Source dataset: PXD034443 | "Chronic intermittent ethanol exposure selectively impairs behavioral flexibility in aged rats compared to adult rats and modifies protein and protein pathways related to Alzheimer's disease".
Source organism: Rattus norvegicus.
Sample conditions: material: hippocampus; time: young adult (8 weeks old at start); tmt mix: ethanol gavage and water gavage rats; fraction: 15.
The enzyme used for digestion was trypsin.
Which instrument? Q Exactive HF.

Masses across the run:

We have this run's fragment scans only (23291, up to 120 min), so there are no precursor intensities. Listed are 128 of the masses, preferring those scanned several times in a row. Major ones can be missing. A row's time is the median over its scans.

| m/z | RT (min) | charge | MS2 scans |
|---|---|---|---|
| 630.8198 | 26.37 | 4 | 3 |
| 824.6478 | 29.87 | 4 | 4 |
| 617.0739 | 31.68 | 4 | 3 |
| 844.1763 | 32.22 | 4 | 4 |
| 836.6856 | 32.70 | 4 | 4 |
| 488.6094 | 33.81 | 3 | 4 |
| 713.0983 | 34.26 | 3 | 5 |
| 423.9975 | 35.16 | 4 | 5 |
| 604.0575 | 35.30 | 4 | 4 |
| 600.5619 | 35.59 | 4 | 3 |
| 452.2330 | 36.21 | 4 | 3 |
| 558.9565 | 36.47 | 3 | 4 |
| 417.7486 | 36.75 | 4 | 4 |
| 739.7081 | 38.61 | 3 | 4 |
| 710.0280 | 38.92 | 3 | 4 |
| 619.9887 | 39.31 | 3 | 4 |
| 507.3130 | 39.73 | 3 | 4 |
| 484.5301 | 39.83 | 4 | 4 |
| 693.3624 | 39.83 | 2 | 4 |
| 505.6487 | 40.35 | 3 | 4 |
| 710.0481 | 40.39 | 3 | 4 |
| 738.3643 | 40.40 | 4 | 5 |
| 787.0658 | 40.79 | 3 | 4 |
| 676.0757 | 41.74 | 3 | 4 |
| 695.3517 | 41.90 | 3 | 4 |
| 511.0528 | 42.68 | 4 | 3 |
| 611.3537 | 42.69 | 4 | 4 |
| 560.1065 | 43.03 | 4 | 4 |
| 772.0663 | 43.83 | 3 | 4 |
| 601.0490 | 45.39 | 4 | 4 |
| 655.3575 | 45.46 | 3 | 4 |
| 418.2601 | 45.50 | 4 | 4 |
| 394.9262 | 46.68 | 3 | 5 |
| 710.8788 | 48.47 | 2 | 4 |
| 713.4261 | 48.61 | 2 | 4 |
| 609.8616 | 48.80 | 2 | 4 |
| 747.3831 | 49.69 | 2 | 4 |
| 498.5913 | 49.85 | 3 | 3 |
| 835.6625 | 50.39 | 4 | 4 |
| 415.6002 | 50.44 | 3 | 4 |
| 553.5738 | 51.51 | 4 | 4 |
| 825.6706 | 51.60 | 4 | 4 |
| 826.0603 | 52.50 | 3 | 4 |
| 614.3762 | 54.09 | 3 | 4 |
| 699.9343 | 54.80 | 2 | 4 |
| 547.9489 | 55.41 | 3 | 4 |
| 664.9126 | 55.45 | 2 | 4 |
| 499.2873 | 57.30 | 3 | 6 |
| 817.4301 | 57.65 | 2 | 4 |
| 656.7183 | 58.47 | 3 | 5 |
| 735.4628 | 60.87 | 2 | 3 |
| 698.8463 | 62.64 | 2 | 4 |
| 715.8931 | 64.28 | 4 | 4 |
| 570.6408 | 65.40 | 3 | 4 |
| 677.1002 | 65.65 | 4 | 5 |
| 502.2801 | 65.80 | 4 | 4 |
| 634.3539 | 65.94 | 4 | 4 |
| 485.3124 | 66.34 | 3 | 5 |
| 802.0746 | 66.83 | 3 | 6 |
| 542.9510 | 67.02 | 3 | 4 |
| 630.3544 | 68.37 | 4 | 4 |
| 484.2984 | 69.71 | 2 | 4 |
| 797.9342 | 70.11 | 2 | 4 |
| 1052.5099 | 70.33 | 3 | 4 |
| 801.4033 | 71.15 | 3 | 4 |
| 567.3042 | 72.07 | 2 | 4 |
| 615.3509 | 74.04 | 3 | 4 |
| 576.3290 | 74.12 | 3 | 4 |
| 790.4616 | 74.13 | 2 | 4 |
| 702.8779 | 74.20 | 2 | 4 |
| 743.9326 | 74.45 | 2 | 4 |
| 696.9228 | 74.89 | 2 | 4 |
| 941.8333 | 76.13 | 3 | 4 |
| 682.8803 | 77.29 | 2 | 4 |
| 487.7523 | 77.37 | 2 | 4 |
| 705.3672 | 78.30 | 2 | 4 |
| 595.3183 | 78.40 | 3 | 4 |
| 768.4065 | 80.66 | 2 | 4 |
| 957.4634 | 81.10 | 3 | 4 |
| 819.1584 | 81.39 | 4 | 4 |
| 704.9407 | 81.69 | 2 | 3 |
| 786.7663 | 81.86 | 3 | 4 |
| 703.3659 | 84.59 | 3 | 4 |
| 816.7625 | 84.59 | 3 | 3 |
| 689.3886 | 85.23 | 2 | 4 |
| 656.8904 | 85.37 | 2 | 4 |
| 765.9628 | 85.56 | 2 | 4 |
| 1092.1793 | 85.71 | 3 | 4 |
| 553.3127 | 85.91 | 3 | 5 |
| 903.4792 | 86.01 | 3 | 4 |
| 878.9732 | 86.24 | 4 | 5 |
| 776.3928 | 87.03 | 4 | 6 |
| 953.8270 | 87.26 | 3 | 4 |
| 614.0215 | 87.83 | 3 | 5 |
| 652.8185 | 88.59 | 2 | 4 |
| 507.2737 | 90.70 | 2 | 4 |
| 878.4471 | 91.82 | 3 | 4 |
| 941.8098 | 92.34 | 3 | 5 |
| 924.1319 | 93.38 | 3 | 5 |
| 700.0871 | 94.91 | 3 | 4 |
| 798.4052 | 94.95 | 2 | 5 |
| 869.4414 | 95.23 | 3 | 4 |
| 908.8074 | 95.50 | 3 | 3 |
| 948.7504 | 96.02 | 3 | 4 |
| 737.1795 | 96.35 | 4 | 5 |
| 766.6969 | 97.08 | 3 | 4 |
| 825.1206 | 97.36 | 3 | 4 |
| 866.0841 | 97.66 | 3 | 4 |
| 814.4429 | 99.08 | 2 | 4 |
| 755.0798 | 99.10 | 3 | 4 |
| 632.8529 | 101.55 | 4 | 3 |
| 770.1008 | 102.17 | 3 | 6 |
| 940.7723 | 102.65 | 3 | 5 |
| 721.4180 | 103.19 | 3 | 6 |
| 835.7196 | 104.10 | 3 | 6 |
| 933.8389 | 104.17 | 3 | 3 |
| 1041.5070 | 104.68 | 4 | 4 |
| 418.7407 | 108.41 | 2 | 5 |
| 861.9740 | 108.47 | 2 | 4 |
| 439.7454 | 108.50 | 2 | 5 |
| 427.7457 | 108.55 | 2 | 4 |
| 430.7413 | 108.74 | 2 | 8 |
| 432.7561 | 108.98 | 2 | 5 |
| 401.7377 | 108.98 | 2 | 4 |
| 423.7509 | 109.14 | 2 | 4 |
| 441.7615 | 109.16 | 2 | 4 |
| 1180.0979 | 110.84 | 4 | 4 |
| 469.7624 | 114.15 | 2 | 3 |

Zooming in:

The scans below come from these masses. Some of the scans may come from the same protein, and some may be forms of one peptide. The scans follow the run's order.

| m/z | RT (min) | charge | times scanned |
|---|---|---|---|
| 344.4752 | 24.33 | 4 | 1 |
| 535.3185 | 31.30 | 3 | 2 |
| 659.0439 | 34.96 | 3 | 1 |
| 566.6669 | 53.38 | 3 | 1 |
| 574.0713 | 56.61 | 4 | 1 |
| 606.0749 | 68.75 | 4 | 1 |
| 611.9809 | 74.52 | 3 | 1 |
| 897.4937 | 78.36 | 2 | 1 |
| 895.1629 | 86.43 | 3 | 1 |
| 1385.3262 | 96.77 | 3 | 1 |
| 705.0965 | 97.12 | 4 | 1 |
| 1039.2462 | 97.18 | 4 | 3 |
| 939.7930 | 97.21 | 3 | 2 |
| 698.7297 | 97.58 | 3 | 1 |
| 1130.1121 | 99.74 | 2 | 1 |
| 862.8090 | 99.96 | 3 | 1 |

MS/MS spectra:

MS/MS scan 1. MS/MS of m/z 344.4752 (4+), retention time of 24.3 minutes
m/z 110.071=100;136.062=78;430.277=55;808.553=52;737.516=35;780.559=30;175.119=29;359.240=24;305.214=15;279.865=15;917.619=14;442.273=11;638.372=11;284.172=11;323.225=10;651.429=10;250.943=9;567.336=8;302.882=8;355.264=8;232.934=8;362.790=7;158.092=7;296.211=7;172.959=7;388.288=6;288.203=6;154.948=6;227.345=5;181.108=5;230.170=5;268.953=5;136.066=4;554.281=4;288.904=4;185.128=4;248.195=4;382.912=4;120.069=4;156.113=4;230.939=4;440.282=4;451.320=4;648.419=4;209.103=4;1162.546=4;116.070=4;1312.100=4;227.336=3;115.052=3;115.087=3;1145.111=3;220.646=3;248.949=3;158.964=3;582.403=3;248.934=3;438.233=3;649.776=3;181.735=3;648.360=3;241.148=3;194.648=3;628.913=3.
Assigned peaks:
110.071 H immonium
158.092 y_1-NH3
175.119 y_1
181.108 int. AH-CO
185.128 int. AI
209.103 int. AH
284.172 y_5^2+
288.203 y_2
305.214 cleaved tag
359.240 y_3
430.277 y_4
567.336 y_5
638.372 y_6
737.516 b_1
780.559 a_2
808.553 b_2
917.619 a_3
Sequences that fit:
- (+304.21)-K(+304.21)AHAAIR [99%]

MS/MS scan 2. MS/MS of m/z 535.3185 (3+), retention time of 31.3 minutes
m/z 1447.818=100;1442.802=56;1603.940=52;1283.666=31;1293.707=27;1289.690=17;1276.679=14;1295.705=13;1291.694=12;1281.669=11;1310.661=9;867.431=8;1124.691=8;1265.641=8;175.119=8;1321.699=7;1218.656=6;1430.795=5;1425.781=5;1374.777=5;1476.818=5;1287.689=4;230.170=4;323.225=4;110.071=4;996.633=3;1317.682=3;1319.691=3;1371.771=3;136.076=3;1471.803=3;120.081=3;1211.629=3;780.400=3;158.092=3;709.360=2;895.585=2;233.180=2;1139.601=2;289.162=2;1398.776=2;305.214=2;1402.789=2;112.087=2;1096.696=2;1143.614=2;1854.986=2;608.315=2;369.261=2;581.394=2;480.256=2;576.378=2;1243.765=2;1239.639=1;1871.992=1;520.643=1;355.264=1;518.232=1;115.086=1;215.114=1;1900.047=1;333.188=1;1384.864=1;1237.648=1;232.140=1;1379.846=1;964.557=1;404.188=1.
Assigned peaks:
112.087 R-NH3 immonium
120.081 F immonium
158.092 y_1-NH3
175.119 y_1
215.114 y_2-NH3
232.140 y_2
305.214 cleaved tag
333.188 y_3
369.261 b_1^2+
480.256 y_4
608.315 y_5
709.360 y_6
780.400 y_7
867.431 y_8
895.585 b_3
996.633 b_4
1096.696 a_5
1124.691 b_5
1603.940 parent
Sequences that fit:
- (+304.21)-K(+304.21)SATQFTGR [90%]

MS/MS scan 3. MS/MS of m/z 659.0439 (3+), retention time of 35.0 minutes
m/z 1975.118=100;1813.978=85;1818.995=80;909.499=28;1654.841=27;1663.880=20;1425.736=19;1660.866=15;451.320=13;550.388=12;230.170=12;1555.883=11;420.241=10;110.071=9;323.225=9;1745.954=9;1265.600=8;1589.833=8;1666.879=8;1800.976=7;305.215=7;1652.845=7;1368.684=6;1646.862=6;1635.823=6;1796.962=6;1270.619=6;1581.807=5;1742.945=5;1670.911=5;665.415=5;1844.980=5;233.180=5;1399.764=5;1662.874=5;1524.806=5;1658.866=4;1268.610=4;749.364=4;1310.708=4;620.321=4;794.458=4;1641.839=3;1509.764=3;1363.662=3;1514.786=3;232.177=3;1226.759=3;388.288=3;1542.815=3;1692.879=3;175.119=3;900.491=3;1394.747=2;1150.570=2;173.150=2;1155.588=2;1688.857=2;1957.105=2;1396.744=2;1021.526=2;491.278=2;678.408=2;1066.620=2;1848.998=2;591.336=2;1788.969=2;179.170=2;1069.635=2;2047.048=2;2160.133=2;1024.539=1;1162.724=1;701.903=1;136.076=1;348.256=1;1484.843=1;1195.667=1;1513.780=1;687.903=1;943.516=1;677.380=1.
Assigned peaks:
305.215 cleaved tag
420.241 b_1
451.320 y_1
491.278 b_2
550.388 y_2
591.336 b_5^2+
620.321 b_3
665.415 y_3
678.408 y_6^2+
749.364 b_4
794.458 y_4
1226.759 y_5
1310.708 b_6
1425.736 b_7
1484.843 y_7
1524.806 b_8
1555.883 y_8
1975.118 parent
Sequences that fit:
- (+304.21)-DAEEK(+304.21)EDVK(+304.21) [90%]

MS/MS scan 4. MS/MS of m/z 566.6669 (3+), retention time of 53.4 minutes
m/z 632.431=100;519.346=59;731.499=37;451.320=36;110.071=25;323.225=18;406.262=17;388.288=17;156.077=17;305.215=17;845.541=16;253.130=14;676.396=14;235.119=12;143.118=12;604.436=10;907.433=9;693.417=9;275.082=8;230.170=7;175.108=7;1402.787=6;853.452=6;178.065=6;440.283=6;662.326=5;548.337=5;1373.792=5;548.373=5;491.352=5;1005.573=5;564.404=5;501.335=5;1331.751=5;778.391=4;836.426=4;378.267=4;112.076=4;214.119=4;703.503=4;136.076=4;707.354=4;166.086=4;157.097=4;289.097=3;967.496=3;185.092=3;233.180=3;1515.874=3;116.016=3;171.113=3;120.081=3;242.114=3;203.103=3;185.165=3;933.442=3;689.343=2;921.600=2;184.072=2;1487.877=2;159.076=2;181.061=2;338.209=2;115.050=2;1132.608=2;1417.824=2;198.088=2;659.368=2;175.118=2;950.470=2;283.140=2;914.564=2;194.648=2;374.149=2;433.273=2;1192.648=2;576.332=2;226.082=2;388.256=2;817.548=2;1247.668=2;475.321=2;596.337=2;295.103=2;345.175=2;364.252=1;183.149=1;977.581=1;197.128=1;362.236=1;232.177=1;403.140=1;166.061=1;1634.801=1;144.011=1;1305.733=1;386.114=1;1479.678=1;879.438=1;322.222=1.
Assigned peaks:
214.119 int. VN
275.082 int. NC(+57.02)
289.097 int. C(+57.02)Q
305.215 cleaved tag
374.149 int. VNC(+57.02)
378.267 a_1
403.140 int. NC(+57.02)Q
406.262 b_1
440.283 int. LLVN
451.320 y_1
491.352 a_2
501.335 b_2-H2O
519.346 b_2
548.337 y_2-NH3
604.436 a_3
632.431 b_3
676.396 y_3-NH3
693.417 y_3
703.503 a_4
731.499 b_4
817.548 a_5
836.426 y_4-NH3
845.541 b_5
853.452 y_4
950.470 y_5-NH3
967.496 y_5
977.581 a_6
1005.573 b_6
1247.668 b_8
Sequences that fit:
- (+304.21)-TLLVNC(+57.02)QNK(+304.21) [99%]

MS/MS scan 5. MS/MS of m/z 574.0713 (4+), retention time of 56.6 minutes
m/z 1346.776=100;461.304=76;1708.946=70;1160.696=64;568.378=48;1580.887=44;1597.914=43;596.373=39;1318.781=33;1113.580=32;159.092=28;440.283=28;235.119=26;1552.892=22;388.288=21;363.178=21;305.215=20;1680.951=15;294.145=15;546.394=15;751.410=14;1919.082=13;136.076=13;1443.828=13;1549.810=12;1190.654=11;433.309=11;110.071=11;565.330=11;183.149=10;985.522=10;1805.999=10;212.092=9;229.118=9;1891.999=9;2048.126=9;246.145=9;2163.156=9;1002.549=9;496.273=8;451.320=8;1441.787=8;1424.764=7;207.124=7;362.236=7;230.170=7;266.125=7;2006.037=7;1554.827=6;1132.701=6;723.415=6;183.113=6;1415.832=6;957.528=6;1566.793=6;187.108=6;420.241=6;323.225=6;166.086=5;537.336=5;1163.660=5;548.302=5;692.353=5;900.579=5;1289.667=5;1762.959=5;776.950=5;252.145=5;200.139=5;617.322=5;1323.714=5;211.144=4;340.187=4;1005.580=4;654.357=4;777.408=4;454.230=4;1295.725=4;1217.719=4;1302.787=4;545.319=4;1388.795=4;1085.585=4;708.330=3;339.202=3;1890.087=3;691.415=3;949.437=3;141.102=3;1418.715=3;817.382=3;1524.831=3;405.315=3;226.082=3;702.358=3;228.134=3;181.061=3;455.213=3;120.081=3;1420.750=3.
Assigned peaks:
110.071 H immonium
136.076 Y immonium
159.092 W immonium
228.134 y_2-H2O
229.118 y_2-NH3
246.145 y_2
305.215 cleaved tag
339.202 int. QPI
340.187 int. PIE
363.178 int. PHQ
454.230 int. PIEN
702.358 int. PHQPIE
900.579 b_2
1132.701 a_4
1160.696 b_4
1318.781 a_5
1346.776 b_5
1415.832 a_6
1443.828 b_6
1552.892 a_7
1580.887 b_7
1680.951 a_8
1708.946 b_8
1805.999 b_9
1919.082 b_10
2048.126 b_11
Sequences that fit:
- (+304.21)-K(+304.21)YPYWPHQPIENL [99%]

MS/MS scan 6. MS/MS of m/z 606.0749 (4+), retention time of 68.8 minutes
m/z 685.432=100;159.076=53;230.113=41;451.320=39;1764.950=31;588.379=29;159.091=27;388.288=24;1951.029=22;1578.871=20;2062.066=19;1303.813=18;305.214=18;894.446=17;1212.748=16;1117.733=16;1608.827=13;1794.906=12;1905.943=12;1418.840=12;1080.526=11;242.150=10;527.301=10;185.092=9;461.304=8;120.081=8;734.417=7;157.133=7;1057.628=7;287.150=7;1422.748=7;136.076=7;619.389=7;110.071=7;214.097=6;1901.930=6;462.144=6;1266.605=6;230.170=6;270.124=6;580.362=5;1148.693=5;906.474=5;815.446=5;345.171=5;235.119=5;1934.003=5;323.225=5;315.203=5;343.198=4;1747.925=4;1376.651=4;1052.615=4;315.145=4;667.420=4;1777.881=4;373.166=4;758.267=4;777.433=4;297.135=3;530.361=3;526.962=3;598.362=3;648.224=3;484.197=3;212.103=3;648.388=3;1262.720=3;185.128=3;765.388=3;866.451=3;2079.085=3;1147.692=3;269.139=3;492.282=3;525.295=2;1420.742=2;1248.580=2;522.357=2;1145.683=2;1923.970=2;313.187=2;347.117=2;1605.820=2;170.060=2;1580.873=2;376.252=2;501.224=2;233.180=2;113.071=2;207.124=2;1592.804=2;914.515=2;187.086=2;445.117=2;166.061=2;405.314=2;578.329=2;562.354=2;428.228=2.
Assigned peaks:
110.071 H immonium
157.133 int. AL-CO
159.076 b_2
159.091 W immonium
185.128 int. AL
207.124 int. PH-CO
212.103 b_3-H2O
230.113 b_3
235.119 int. PH
242.150 int. LQ
287.150 int. QW-CO
305.214 cleaved tag
313.187 int. ALQ
315.145 int. QW
315.203 a_4
343.198 b_4
345.171 int. WW-CO
347.117 int. WC(+57.02)
373.166 int. WW
428.228 int. LQW
451.320 y_1
462.144 int. WC(+57.02)D
501.224 int. QWW
526.962 y_7^3+
530.361 int. K(+304.21)P
588.379 y_2
619.389 int. WK(+304.21)
648.224 int. WWC(+57.02)D
667.420 y_3-H2O
685.432 y_3
734.417 int. DWK(+304.21)
894.446 int. C(+57.02)DWK(+304.21)
1117.733 y_4
1303.813 y_5
1418.840 y_6
1578.871 y_7
1747.925 y_8-NH3
1764.950 y_8
1934.003 y_9-NH3
1951.029 y_9
2062.066 y_10-NH3
2079.085 y_10
Sequences that fit:
- TGALQWWC(+57.02)DWK(+304.21)PHK(+304.21) [99%]

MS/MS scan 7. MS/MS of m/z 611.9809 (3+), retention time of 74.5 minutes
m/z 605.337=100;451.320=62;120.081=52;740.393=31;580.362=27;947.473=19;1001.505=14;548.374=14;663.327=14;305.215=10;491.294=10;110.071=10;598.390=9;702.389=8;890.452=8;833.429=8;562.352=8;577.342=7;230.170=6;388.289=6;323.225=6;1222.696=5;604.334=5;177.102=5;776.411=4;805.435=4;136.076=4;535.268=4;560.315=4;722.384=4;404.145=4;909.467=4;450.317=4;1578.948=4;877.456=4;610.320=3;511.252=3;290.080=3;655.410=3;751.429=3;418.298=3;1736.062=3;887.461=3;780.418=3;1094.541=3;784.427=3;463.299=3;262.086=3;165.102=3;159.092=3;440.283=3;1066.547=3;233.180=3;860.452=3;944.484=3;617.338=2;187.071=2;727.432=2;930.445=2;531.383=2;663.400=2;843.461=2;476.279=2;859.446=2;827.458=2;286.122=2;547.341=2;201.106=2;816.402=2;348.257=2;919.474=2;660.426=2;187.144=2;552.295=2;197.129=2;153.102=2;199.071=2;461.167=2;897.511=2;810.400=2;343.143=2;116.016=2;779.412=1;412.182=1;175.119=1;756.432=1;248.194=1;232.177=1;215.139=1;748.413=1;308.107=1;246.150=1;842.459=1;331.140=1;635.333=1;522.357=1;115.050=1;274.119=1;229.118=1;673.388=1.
Assigned peaks:
115.050 int. GG
120.081 F immonium
159.092 W immonium
262.086 int. C(+57.02)E-CO
286.122 int. PMG
290.080 int. C(+57.02)E
305.215 cleaved tag
308.107 int. FC(+57.02)
343.143 int. NPM
451.320 y_1
463.299 a_1
491.294 b_1
562.352 y_2-H2O
577.342 a_2
580.362 y_2
605.337 b_2
702.389 b_3
722.384 y_3-H2O
740.393 y_3
805.435 a_4
816.402 b_4-NH3
833.429 b_4
887.461 y_4
890.452 b_5
919.474 a_6
930.445 b_6-NH3
944.484 y_5
947.473 b_6
1001.505 y_6
1066.547 a_7
1094.541 b_7
Sequences that fit:
- (+304.21)-WNPMGGFC(+57.02)EK(+304.21) [99%]
Probable co-eluting peptide: (+304.21)-DDQITLDEFK(+304.21) [z=3] - b_2 535.268, y_2 598.390, b_3 663.327, y_3 727.432, b_4 776.411, y_4 842.459, b_5 877.456

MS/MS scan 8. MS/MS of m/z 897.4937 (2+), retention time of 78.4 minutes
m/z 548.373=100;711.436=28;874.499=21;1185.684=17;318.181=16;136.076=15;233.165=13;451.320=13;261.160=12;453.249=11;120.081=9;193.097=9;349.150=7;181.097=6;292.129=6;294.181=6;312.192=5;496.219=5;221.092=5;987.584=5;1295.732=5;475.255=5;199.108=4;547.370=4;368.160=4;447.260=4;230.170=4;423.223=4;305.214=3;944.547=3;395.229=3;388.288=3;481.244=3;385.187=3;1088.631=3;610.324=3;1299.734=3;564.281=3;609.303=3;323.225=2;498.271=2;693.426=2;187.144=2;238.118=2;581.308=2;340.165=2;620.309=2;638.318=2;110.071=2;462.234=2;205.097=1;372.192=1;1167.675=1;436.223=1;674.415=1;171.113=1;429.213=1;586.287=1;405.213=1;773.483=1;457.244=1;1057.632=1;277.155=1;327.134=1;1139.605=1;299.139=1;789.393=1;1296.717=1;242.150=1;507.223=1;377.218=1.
Assigned peaks:
120.081 F immonium
136.076 Y immonium
171.113 int. PT-CO
181.097 int. PT-H2O
193.097 int. GY-CO
199.108 int. PT
205.097 int. FG
221.092 int. GY
233.165 a_2
261.160 b_2
277.155 int. IY
292.129 int. YQ
294.181 int. PTI-H2O
299.139 int. YY-CO
305.214 cleaved tag
312.192 int. PTI
318.181 b_3
327.134 int. YY
349.150 int. GYQ
368.160 int. FGY
451.320 y_1
453.249 a_4
475.255 int. PTIY
481.244 b_4
496.219 int. FGYQ
548.373 y_2
581.308 a_5
609.303 b_5
638.318 int. PTIYY
693.426 y_3-H2O
711.436 y_3
789.393 b_7-H2O
874.499 y_4
987.584 y_5
1088.631 y_6
1167.675 y_7-H2O
1185.684 y_7
1295.732 y_8-H2O
1296.717 y_8-NH3
Sequences that fit:
- LFGYQPTIYYPK(+304.21) [99%]

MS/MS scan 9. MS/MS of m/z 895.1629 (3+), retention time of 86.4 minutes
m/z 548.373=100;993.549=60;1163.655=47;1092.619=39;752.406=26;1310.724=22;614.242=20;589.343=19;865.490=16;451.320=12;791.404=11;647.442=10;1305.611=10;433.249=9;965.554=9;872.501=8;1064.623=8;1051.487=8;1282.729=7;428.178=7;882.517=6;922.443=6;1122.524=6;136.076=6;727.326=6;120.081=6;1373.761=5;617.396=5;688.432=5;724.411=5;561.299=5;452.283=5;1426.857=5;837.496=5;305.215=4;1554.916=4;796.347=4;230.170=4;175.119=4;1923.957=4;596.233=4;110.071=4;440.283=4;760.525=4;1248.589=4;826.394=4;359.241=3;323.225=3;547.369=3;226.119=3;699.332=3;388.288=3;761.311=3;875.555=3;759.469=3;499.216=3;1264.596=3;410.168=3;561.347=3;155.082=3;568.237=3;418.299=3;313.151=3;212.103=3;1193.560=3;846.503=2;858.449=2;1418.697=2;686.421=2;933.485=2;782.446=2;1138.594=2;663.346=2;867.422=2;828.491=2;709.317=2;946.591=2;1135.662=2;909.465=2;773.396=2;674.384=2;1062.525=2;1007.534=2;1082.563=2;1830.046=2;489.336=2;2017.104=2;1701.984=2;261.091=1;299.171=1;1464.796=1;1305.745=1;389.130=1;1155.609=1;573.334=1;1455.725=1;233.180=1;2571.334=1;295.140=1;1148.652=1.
Assigned peaks:
110.071 H immonium
120.081 F immonium
136.076 Y immonium
155.082 int. PG
226.119 int. PGA
299.171 int. QVA
305.215 cleaved tag
313.151 int. PGAS
389.130 int. SDAD
428.178 int. PGASD
433.249 b_4^2+
451.320 y_1
452.283 b_1
499.216 int. PGASDA
548.373 y_2
561.347 a_2
589.343 b_2
647.442 y_3
724.411 a_3
752.406 b_3
760.525 y_4
837.496 a_4
865.490 b_4
875.555 y_5
946.591 y_6
965.554 a_5
993.549 b_5
1064.623 a_6
1092.619 b_6
1135.662 a_7
1148.652 y_8
1163.655 b_7
1282.729 a_8
1310.724 b_8
1373.761 y_11
1464.796 b_10
1923.957 b_15
Sequences that fit:
- (+304.21)-FHYLQVAFPGASDADLVPK(+304.21) [99%]

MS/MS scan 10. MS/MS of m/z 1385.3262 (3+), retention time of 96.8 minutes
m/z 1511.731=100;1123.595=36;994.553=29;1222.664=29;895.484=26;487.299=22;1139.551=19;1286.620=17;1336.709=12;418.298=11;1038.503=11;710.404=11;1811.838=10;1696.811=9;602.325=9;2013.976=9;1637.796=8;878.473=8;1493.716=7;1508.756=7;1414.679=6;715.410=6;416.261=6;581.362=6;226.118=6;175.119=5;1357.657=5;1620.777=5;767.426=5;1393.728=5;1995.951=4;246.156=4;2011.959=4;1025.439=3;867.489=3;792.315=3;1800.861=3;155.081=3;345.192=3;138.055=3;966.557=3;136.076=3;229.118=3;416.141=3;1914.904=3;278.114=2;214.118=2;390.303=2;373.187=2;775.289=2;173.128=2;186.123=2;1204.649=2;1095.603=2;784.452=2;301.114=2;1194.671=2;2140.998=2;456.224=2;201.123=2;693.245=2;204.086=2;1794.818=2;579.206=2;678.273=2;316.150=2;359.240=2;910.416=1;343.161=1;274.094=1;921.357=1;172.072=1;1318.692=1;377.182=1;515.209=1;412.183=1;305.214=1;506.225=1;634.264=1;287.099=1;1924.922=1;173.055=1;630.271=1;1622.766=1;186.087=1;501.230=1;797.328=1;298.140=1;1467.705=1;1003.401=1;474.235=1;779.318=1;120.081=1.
Assigned peaks:
120.081 F immonium
136.076 Y immonium
155.081 int. PG
172.072 int. NG
173.055 int. GD
173.128 int. SI-CO
175.119 y_1
186.087 int. GQ
186.123 int. VN-CO
201.123 int. SI
214.118 int. VN
226.118 int. QP
229.118 int. VE
246.156 y_2
278.114 int. YN
287.099 int. NGD
298.140 int. VES-H2O
301.114 int. DGQ
305.214 cleaved tag
316.150 int. VES
343.161 int. EVN
359.240 y_3
373.187 int. PGAF
377.182 int. YNV
390.303 a_1
416.141 int. NGDE
416.261 y_4
418.298 b_1
474.235 int. PGAFT
487.299 y_5
506.225 int. EYNV
581.362 b_2
602.325 y_6
634.264 int. PGAFTC(+57.02)
710.404 b_3
715.410 y_7
767.426 b_4
867.489 a_5
878.473 y_8
895.484 b_5
966.557 a_6
994.553 b_6
1038.503 y_9
1095.603 a_7
1123.595 b_7
1139.551 y_10
1194.671 a_8
1204.649 b_8-H2O
1222.664 b_8
1286.620 y_11
1318.692 b_9-H2O
1336.709 b_9
1357.657 y_12
1393.728 b_10
1414.679 y_13
1493.716 y_14-H2O
1508.756 b_11
1511.731 y_14
1620.777 b_12-NH3
1622.766 y_15-NH3
1637.796 b_12
1696.811 y_16
1794.818 y_17-NH3
1800.861 b_13
1811.838 y_17
1914.904 b_14
1924.922 y_18
1995.951 b_15-H2O
2011.959 y_19
2013.976 b_15
2140.998 y_20
Sequences that fit:
- (+304.21)-IYEGQVEVNGDEYNVESIDGQPGAFTC(+57.02)YLDAGLAR [99%]

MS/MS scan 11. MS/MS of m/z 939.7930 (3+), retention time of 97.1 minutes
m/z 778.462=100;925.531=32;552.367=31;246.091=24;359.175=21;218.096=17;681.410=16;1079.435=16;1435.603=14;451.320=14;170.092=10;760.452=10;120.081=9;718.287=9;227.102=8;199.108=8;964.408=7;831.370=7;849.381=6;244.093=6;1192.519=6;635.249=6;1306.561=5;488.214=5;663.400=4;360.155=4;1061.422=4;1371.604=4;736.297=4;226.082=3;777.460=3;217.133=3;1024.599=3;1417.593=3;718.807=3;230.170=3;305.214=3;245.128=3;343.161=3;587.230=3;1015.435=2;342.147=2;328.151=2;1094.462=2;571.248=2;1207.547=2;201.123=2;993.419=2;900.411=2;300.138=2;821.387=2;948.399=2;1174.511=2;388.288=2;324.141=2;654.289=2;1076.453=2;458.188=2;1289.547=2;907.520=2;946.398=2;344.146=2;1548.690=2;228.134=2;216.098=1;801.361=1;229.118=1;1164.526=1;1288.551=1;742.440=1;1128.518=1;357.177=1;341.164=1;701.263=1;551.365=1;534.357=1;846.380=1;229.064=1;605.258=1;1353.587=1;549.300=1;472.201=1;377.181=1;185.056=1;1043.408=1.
Assigned peaks:
120.081 F immonium
199.108 int. PE-CO
201.123 int. ID-CO
216.098 int. DQ-CO
217.133 int. PF-CO
218.096 a_2
227.102 int. PE
228.134 int. LN
229.064 b_2-NH3
229.118 int. ID
244.093 int. DQ
245.128 int. PF
246.091 b_2
305.214 cleaved tag
328.151 int. PET
341.164 b_3-H2O
342.147 b_3-NH3
343.161 int. DLN
344.146 int. IDD
357.177 int. LNE
359.175 b_3
360.155 int. PFD
451.320 y_1
458.188 int. DDLN
472.201 int. DLNE
488.214 int. PFDQ
534.357 y_2-H2O
552.367 y_2
635.249 int. PFDQM(+15.99)
663.400 y_3-H2O
681.410 y_3
736.297 int. PFDQM(+15.99)T
760.452 y_4-H2O
778.462 y_4
846.380 b_7
907.520 y_5-H2O
925.531 y_5
993.419 b_8
1024.599 y_6
1076.453 b_9-H2O
1094.462 b_9
1207.547 b_10
Sequences that fit:
- NMIPFDQM(+15.99)TIDDLNEVFPETK(+304.21) [98%]

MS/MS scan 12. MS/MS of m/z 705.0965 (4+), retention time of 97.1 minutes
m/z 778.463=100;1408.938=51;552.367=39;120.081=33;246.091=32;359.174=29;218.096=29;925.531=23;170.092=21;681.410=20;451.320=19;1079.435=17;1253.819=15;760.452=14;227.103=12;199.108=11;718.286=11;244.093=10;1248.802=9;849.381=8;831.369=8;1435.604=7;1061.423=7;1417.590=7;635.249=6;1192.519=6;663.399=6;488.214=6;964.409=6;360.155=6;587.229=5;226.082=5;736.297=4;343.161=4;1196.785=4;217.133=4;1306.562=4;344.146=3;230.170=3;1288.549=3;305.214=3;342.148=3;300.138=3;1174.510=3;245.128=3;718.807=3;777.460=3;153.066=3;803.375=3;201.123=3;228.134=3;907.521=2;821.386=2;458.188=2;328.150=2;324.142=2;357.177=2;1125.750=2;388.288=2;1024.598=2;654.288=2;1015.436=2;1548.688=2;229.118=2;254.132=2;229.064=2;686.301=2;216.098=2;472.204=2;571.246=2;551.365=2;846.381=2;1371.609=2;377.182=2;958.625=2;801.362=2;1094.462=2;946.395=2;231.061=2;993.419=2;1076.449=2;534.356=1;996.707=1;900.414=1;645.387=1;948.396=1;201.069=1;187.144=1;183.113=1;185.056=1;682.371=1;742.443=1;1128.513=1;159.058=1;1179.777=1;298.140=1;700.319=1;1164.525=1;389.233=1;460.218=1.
The same neutral mass as scan 11, at another charge and at about the same time. Recurring here: scan 11's b_8, b_9, y_1, y_2, y_3, y_4, y_5 and y_6.
Assigned peaks:
120.081 F immonium
199.108 int. PE-CO
201.123 int. ID-CO
216.098 int. DQ-CO
217.133 int. PF-CO
218.096 a_2
227.103 int. PE
228.134 int. LN
229.064 b_2-NH3
229.118 int. ID
231.061 int. DD
244.093 int. DQ
245.128 int. PF
246.091 b_2
305.214 cleaved tag
328.150 int. PET
342.148 b_3-NH3
343.161 int. DLN
344.146 int. IDD
357.177 int. LNE
359.174 b_3
360.155 int. PFD
451.320 y_1
458.188 int. DDLN
472.204 int. DLNE
488.214 int. PFDQ
534.356 y_2-H2O
552.367 y_2
635.249 int. PFDQM(+15.99)
663.399 y_3-H2O
681.410 y_3
682.371 y_9-NH3^2+
700.319 b_6-H2O
736.297 int. PFDQM(+15.99)T
760.452 y_4-H2O
778.463 y_4
846.381 b_7
907.521 y_5-H2O
925.531 y_5
993.419 b_8
1024.598 y_6
1076.449 b_9-H2O
1094.462 b_9
Sequences that fit:
- NMIPFDQM(+15.99)TIDDLNEVFPETK(+304.21) [98%]

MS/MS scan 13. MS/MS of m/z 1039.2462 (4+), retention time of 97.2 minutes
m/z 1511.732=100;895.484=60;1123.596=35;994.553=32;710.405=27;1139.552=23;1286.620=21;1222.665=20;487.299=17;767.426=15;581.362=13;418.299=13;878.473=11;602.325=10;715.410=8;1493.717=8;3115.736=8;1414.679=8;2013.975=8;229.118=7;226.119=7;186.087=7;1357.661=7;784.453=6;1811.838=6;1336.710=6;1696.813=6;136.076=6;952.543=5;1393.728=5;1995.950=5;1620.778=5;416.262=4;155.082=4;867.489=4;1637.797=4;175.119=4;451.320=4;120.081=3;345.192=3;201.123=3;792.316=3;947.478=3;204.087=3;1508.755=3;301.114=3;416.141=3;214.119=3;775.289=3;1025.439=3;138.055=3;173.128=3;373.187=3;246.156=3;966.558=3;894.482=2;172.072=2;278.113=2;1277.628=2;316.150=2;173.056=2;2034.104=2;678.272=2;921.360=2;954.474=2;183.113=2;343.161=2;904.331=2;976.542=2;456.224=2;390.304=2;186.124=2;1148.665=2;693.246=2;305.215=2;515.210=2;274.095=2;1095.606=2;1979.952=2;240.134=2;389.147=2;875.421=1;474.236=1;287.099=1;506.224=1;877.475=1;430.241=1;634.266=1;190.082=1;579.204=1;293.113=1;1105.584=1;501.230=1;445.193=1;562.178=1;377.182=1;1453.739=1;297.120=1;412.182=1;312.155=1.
The same neutral mass as scan 10, at another charge and at about the same time. Recurring here: that scan's y_8, y_10, y_11, y_12, y_13, y_14, y_16 and y_17.
Assigned peaks:
120.081 F immonium
136.076 Y immonium
155.082 int. PG
172.072 int. NG
173.056 int. GD
173.128 int. SI-CO
175.119 y_1
183.113 int. SI-H2O
186.087 int. GQ
186.124 int. VN-CO
201.123 int. SI
214.119 int. VN
226.119 int. QP
229.118 int. VE
246.156 y_2
278.113 int. YN
287.099 int. NGD
293.113 int. YE
301.114 int. DGQ
305.215 cleaved tag
316.150 int. VES
343.161 int. EVN
373.187 int. PGAF
377.182 int. YNV
390.304 a_1
416.141 int. NGDE
416.262 y_4
418.299 b_1
445.193 int. ESID
474.236 int. PGAFT
487.299 y_5
506.224 int. EYNV
581.362 b_2
602.325 y_6
634.266 int. PGAFTC(+57.02)
710.405 b_3
715.410 y_7
767.426 b_4
867.489 a_5
877.475 b_5-H2O
878.473 y_8
895.484 b_5
966.558 a_6
976.542 b_6-H2O
994.553 b_6
1095.606 a_7
1105.584 b_7-H2O
1123.596 b_7
1139.552 y_10
1222.665 b_8
1286.620 y_11
1336.710 b_9
1357.661 y_12
1393.728 b_10
1414.679 y_13
1493.717 y_14-H2O
1508.755 b_11
1511.732 y_14
1620.778 b_12-NH3
1637.797 b_12
1696.813 y_16
1811.838 y_17
1995.950 b_15-H2O
2013.975 b_15
Sequences that fit:
- (+304.21)-IYEGQVEVNGDEYNVESIDGQPGAFTC(+57.02)YLDAGLAR [99%]

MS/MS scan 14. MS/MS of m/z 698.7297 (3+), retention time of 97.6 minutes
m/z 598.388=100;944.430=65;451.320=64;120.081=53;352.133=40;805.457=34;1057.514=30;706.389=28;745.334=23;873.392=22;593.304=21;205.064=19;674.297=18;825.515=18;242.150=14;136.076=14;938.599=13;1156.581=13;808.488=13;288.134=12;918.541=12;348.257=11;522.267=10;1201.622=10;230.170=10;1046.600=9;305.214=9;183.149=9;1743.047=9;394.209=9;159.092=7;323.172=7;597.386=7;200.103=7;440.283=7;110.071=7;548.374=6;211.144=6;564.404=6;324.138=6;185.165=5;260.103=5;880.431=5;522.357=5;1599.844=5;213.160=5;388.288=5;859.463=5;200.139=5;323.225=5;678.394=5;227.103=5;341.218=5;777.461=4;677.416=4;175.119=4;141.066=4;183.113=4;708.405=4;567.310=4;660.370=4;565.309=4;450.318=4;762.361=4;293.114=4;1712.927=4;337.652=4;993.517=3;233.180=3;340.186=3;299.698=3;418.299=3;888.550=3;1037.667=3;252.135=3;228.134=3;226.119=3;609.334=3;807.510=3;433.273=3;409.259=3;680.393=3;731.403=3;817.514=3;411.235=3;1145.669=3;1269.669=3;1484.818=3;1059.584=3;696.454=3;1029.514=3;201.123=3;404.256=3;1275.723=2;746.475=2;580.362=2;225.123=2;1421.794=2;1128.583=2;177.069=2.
Assigned peaks:
120.081 F immonium
141.066 b_2-CH4SO
177.069 a_2
185.165 int. LV-CO
200.103 int. AQ
200.139 int. QV-CO
205.064 b_2
213.160 int. LV
226.119 int. PGA
228.134 int. QV
242.150 int. LQ
252.135 int. PPG
288.134 b_3-CH4SO
299.698 y_2^2+
305.214 cleaved tag
323.172 int. PPGA
324.138 a_3
341.218 int. VLQ
352.133 b_3
394.209 int. PPGAA
440.283 int. VLQV
451.320 y_1
522.267 int. PPGAAQ
598.388 y_2
674.297 b_7
745.334 b_8
807.510 y_4-H2O
808.488 y_4-NH3
825.515 y_4
873.392 b_9
880.431 b_10-CH4SO
938.599 y_5
944.430 b_10
993.517 b_11-CH4SO
1029.514 a_11
1037.667 y_6
1057.514 b_11
1128.583 a_12
1156.581 b_12
1269.669 b_13
1743.047 y_14
Sequences that fit:
- M(+15.99)GFPPGAAQALVLQVFK(+304.21) [99%]

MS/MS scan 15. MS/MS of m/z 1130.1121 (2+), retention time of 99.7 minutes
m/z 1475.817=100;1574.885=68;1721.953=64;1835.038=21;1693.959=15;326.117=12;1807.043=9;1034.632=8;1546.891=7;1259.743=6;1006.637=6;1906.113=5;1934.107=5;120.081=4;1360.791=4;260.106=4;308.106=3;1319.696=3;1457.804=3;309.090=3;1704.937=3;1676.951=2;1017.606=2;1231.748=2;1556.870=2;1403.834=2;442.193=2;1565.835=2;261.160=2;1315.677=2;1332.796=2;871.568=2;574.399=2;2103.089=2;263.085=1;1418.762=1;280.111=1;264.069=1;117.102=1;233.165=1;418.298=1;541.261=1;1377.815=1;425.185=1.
Assigned peaks:
120.081 F immonium
233.165 int. FL-CO
260.106 int. VC(+57.02)
261.160 int. FL
308.106 y_2-H2O
326.117 y_2
418.298 b_1
425.185 y_3
442.193 int. PQTD
541.261 int. PQTDV
574.399 b_2
871.568 b_5
1006.637 a_6
1017.606 b_6-NH3
1034.632 b_6
1231.748 a_8
1259.743 b_8
1332.796 a_9
1360.791 b_9
1457.804 b_10-H2O
1475.817 b_10
1546.891 a_11
1556.870 b_11-H2O
1574.885 b_11
1693.959 a_12
1704.937 b_12-NH3
1721.953 b_12
1807.043 a_13
1835.038 b_13
1906.113 a_14
1934.107 b_14
Sequences that fit:
- (+304.21)-LRPLSYPQTDVFLVC(+57.02)F [99%]

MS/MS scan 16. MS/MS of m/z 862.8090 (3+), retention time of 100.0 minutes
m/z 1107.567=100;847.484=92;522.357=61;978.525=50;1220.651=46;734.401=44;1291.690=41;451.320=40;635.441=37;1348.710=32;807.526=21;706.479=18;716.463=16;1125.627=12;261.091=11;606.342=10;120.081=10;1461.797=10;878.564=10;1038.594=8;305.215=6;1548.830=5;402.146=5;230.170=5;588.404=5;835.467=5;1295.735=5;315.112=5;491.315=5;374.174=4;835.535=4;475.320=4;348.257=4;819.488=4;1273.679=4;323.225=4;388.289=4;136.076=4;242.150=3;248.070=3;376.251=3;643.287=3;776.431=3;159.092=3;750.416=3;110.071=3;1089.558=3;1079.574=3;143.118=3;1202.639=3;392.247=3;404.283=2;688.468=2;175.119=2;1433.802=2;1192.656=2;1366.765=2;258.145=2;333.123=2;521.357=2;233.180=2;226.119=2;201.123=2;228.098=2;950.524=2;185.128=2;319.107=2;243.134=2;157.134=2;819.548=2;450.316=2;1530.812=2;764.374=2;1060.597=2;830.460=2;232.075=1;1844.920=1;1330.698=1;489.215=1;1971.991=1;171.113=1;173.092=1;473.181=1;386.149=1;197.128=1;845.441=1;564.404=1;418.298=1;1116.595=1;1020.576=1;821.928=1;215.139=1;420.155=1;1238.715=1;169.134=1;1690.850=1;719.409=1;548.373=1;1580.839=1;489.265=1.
Assigned peaks:
143.118 int. GL-CO
157.134 int. LA-CO
171.113 int. GL
173.092 int. AT
185.128 int. LA
201.123 int. LS
215.139 int. EL-CO
232.075 int. C(+57.02)A
242.150 int. QL
243.134 int. EL
248.070 int. SC(+57.02)
258.145 int. GLS
261.091 int. ME
305.215 cleaved tag
315.112 int. C(+57.02)AT-H2O
319.107 int. SC(+57.02)A
333.123 int. C(+57.02)AT
374.174 int. LME
392.247 b_1
420.155 int. SC(+57.02)AT
451.320 y_1
491.315 b_2
522.357 y_2
606.342 b_3
635.441 y_3
688.468 y_4-H2O
706.479 y_4
734.401 b_4
807.526 y_5
819.488 a_5
830.460 b_5-NH3
847.484 b_5
878.564 y_6
950.524 a_6
978.525 b_6
1020.576 y_7-H2O
1038.594 y_7
1079.574 a_7
1089.558 b_7-H2O
1107.567 b_7
1125.627 y_8
1192.656 a_8
1202.639 b_8-H2O
1220.651 b_8
1238.715 y_9
1273.679 b_9-H2O
1291.690 b_9
1295.735 y_10
1330.698 b_10-H2O
1348.710 b_10
1366.765 y_11
1433.802 a_11
1461.797 b_11
1530.812 b_12-H2O
1548.830 b_12
1690.850 b_13-H2O
Sequences that fit:
- (+304.21)-SVDQLMELAGLSC(+57.02)ATAIAK(+304.21) [99%]

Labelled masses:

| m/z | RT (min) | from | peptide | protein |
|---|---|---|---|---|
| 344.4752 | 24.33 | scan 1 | (+304.21)-K(+304.21)AHAAIR | Rpl5 |
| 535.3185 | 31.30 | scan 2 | (+304.21)-K(+304.21)SATQFTGR | Naxe |
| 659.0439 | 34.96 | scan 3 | (+304.21)-DAEEK(+304.21)EDVK(+304.21) | Atp5pd |
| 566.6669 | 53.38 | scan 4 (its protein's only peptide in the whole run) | (+304.21)-TLLVNC(+57.02)QNK(+304.21) | Tbc1d15 (rests on one peptide) |
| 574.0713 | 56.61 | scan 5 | (+304.21)-K(+304.21)YPYWPHQPIENL | Atp5pd |
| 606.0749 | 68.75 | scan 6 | TGALQWWC(+57.02)DWK(+304.21)PHK(+304.21) | Tecpr1 |
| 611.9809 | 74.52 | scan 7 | (+304.21)-WNPMGGFC(+57.02)EK(+304.21) | Tecpr1 |
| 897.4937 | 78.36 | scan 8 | LFGYQPTIYYPK(+304.21) | Naxe |
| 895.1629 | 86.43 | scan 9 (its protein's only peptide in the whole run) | (+304.21)-FHYLQVAFPGASDADLVPK(+304.21) | Adap1 (rests on one peptide) |
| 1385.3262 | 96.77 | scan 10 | (+304.21)-IYEGQVEVNGDEYNVESIDGQPGAFTC(+57.02)YLDAGLAR | Rpl5 |
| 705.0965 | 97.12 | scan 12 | NMIPFDQM(+15.99)TIDDLNEVFPETK(+304.21) | Atp5pd |
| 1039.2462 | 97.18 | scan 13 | (+304.21)-IYEGQVEVNGDEYNVESIDGQPGAFTC(+57.02)YLDAGLAR | Rpl5 |
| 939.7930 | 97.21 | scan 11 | NMIPFDQM(+15.99)TIDDLNEVFPETK(+304.21) | Atp5pd |
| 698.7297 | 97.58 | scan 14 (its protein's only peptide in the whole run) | M(+15.99)GFPPGAAQALVLQVFK(+304.21) | Nudcd3 (rests on one peptide) |
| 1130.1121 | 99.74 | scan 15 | (+304.21)-LRPLSYPQTDVFLVC(+57.02)F | Cdc42 |
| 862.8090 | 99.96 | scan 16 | (+304.21)-SVDQLMELAGLSC(+57.02)ATAIAK(+304.21) | Naxe |

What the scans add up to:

- Scans 1, 10 and 13: 2 peptides of Large ribosomal subunit protein uL18 (Rpl5, P09895). These scans cover residues 118-152 and 242-248 of its 297 residues.
- Scans 2, 8 and 16: 3 peptides of NAD(P)H-hydrate epimerase (Naxe, B0BNM1). These scans cover residues 73-91, 127-138 and 240-248 of its 282 residues.
- Scans 3, 5, 11 and 12: 3 peptides of ATP synthase peripheral stalk subunit d, mitochondrial (Atp5pd, P31399). These scans cover residues 91-99, 124-144 and 149-161 of its 161 residues.
- Scans 6 and 7: 2 peptides of Tectonin beta-propeller repeat-containing protein 1 (Tecpr1, Q3ZBA0). These scans cover residues 77-86 and 617-630 of its 1166 residues.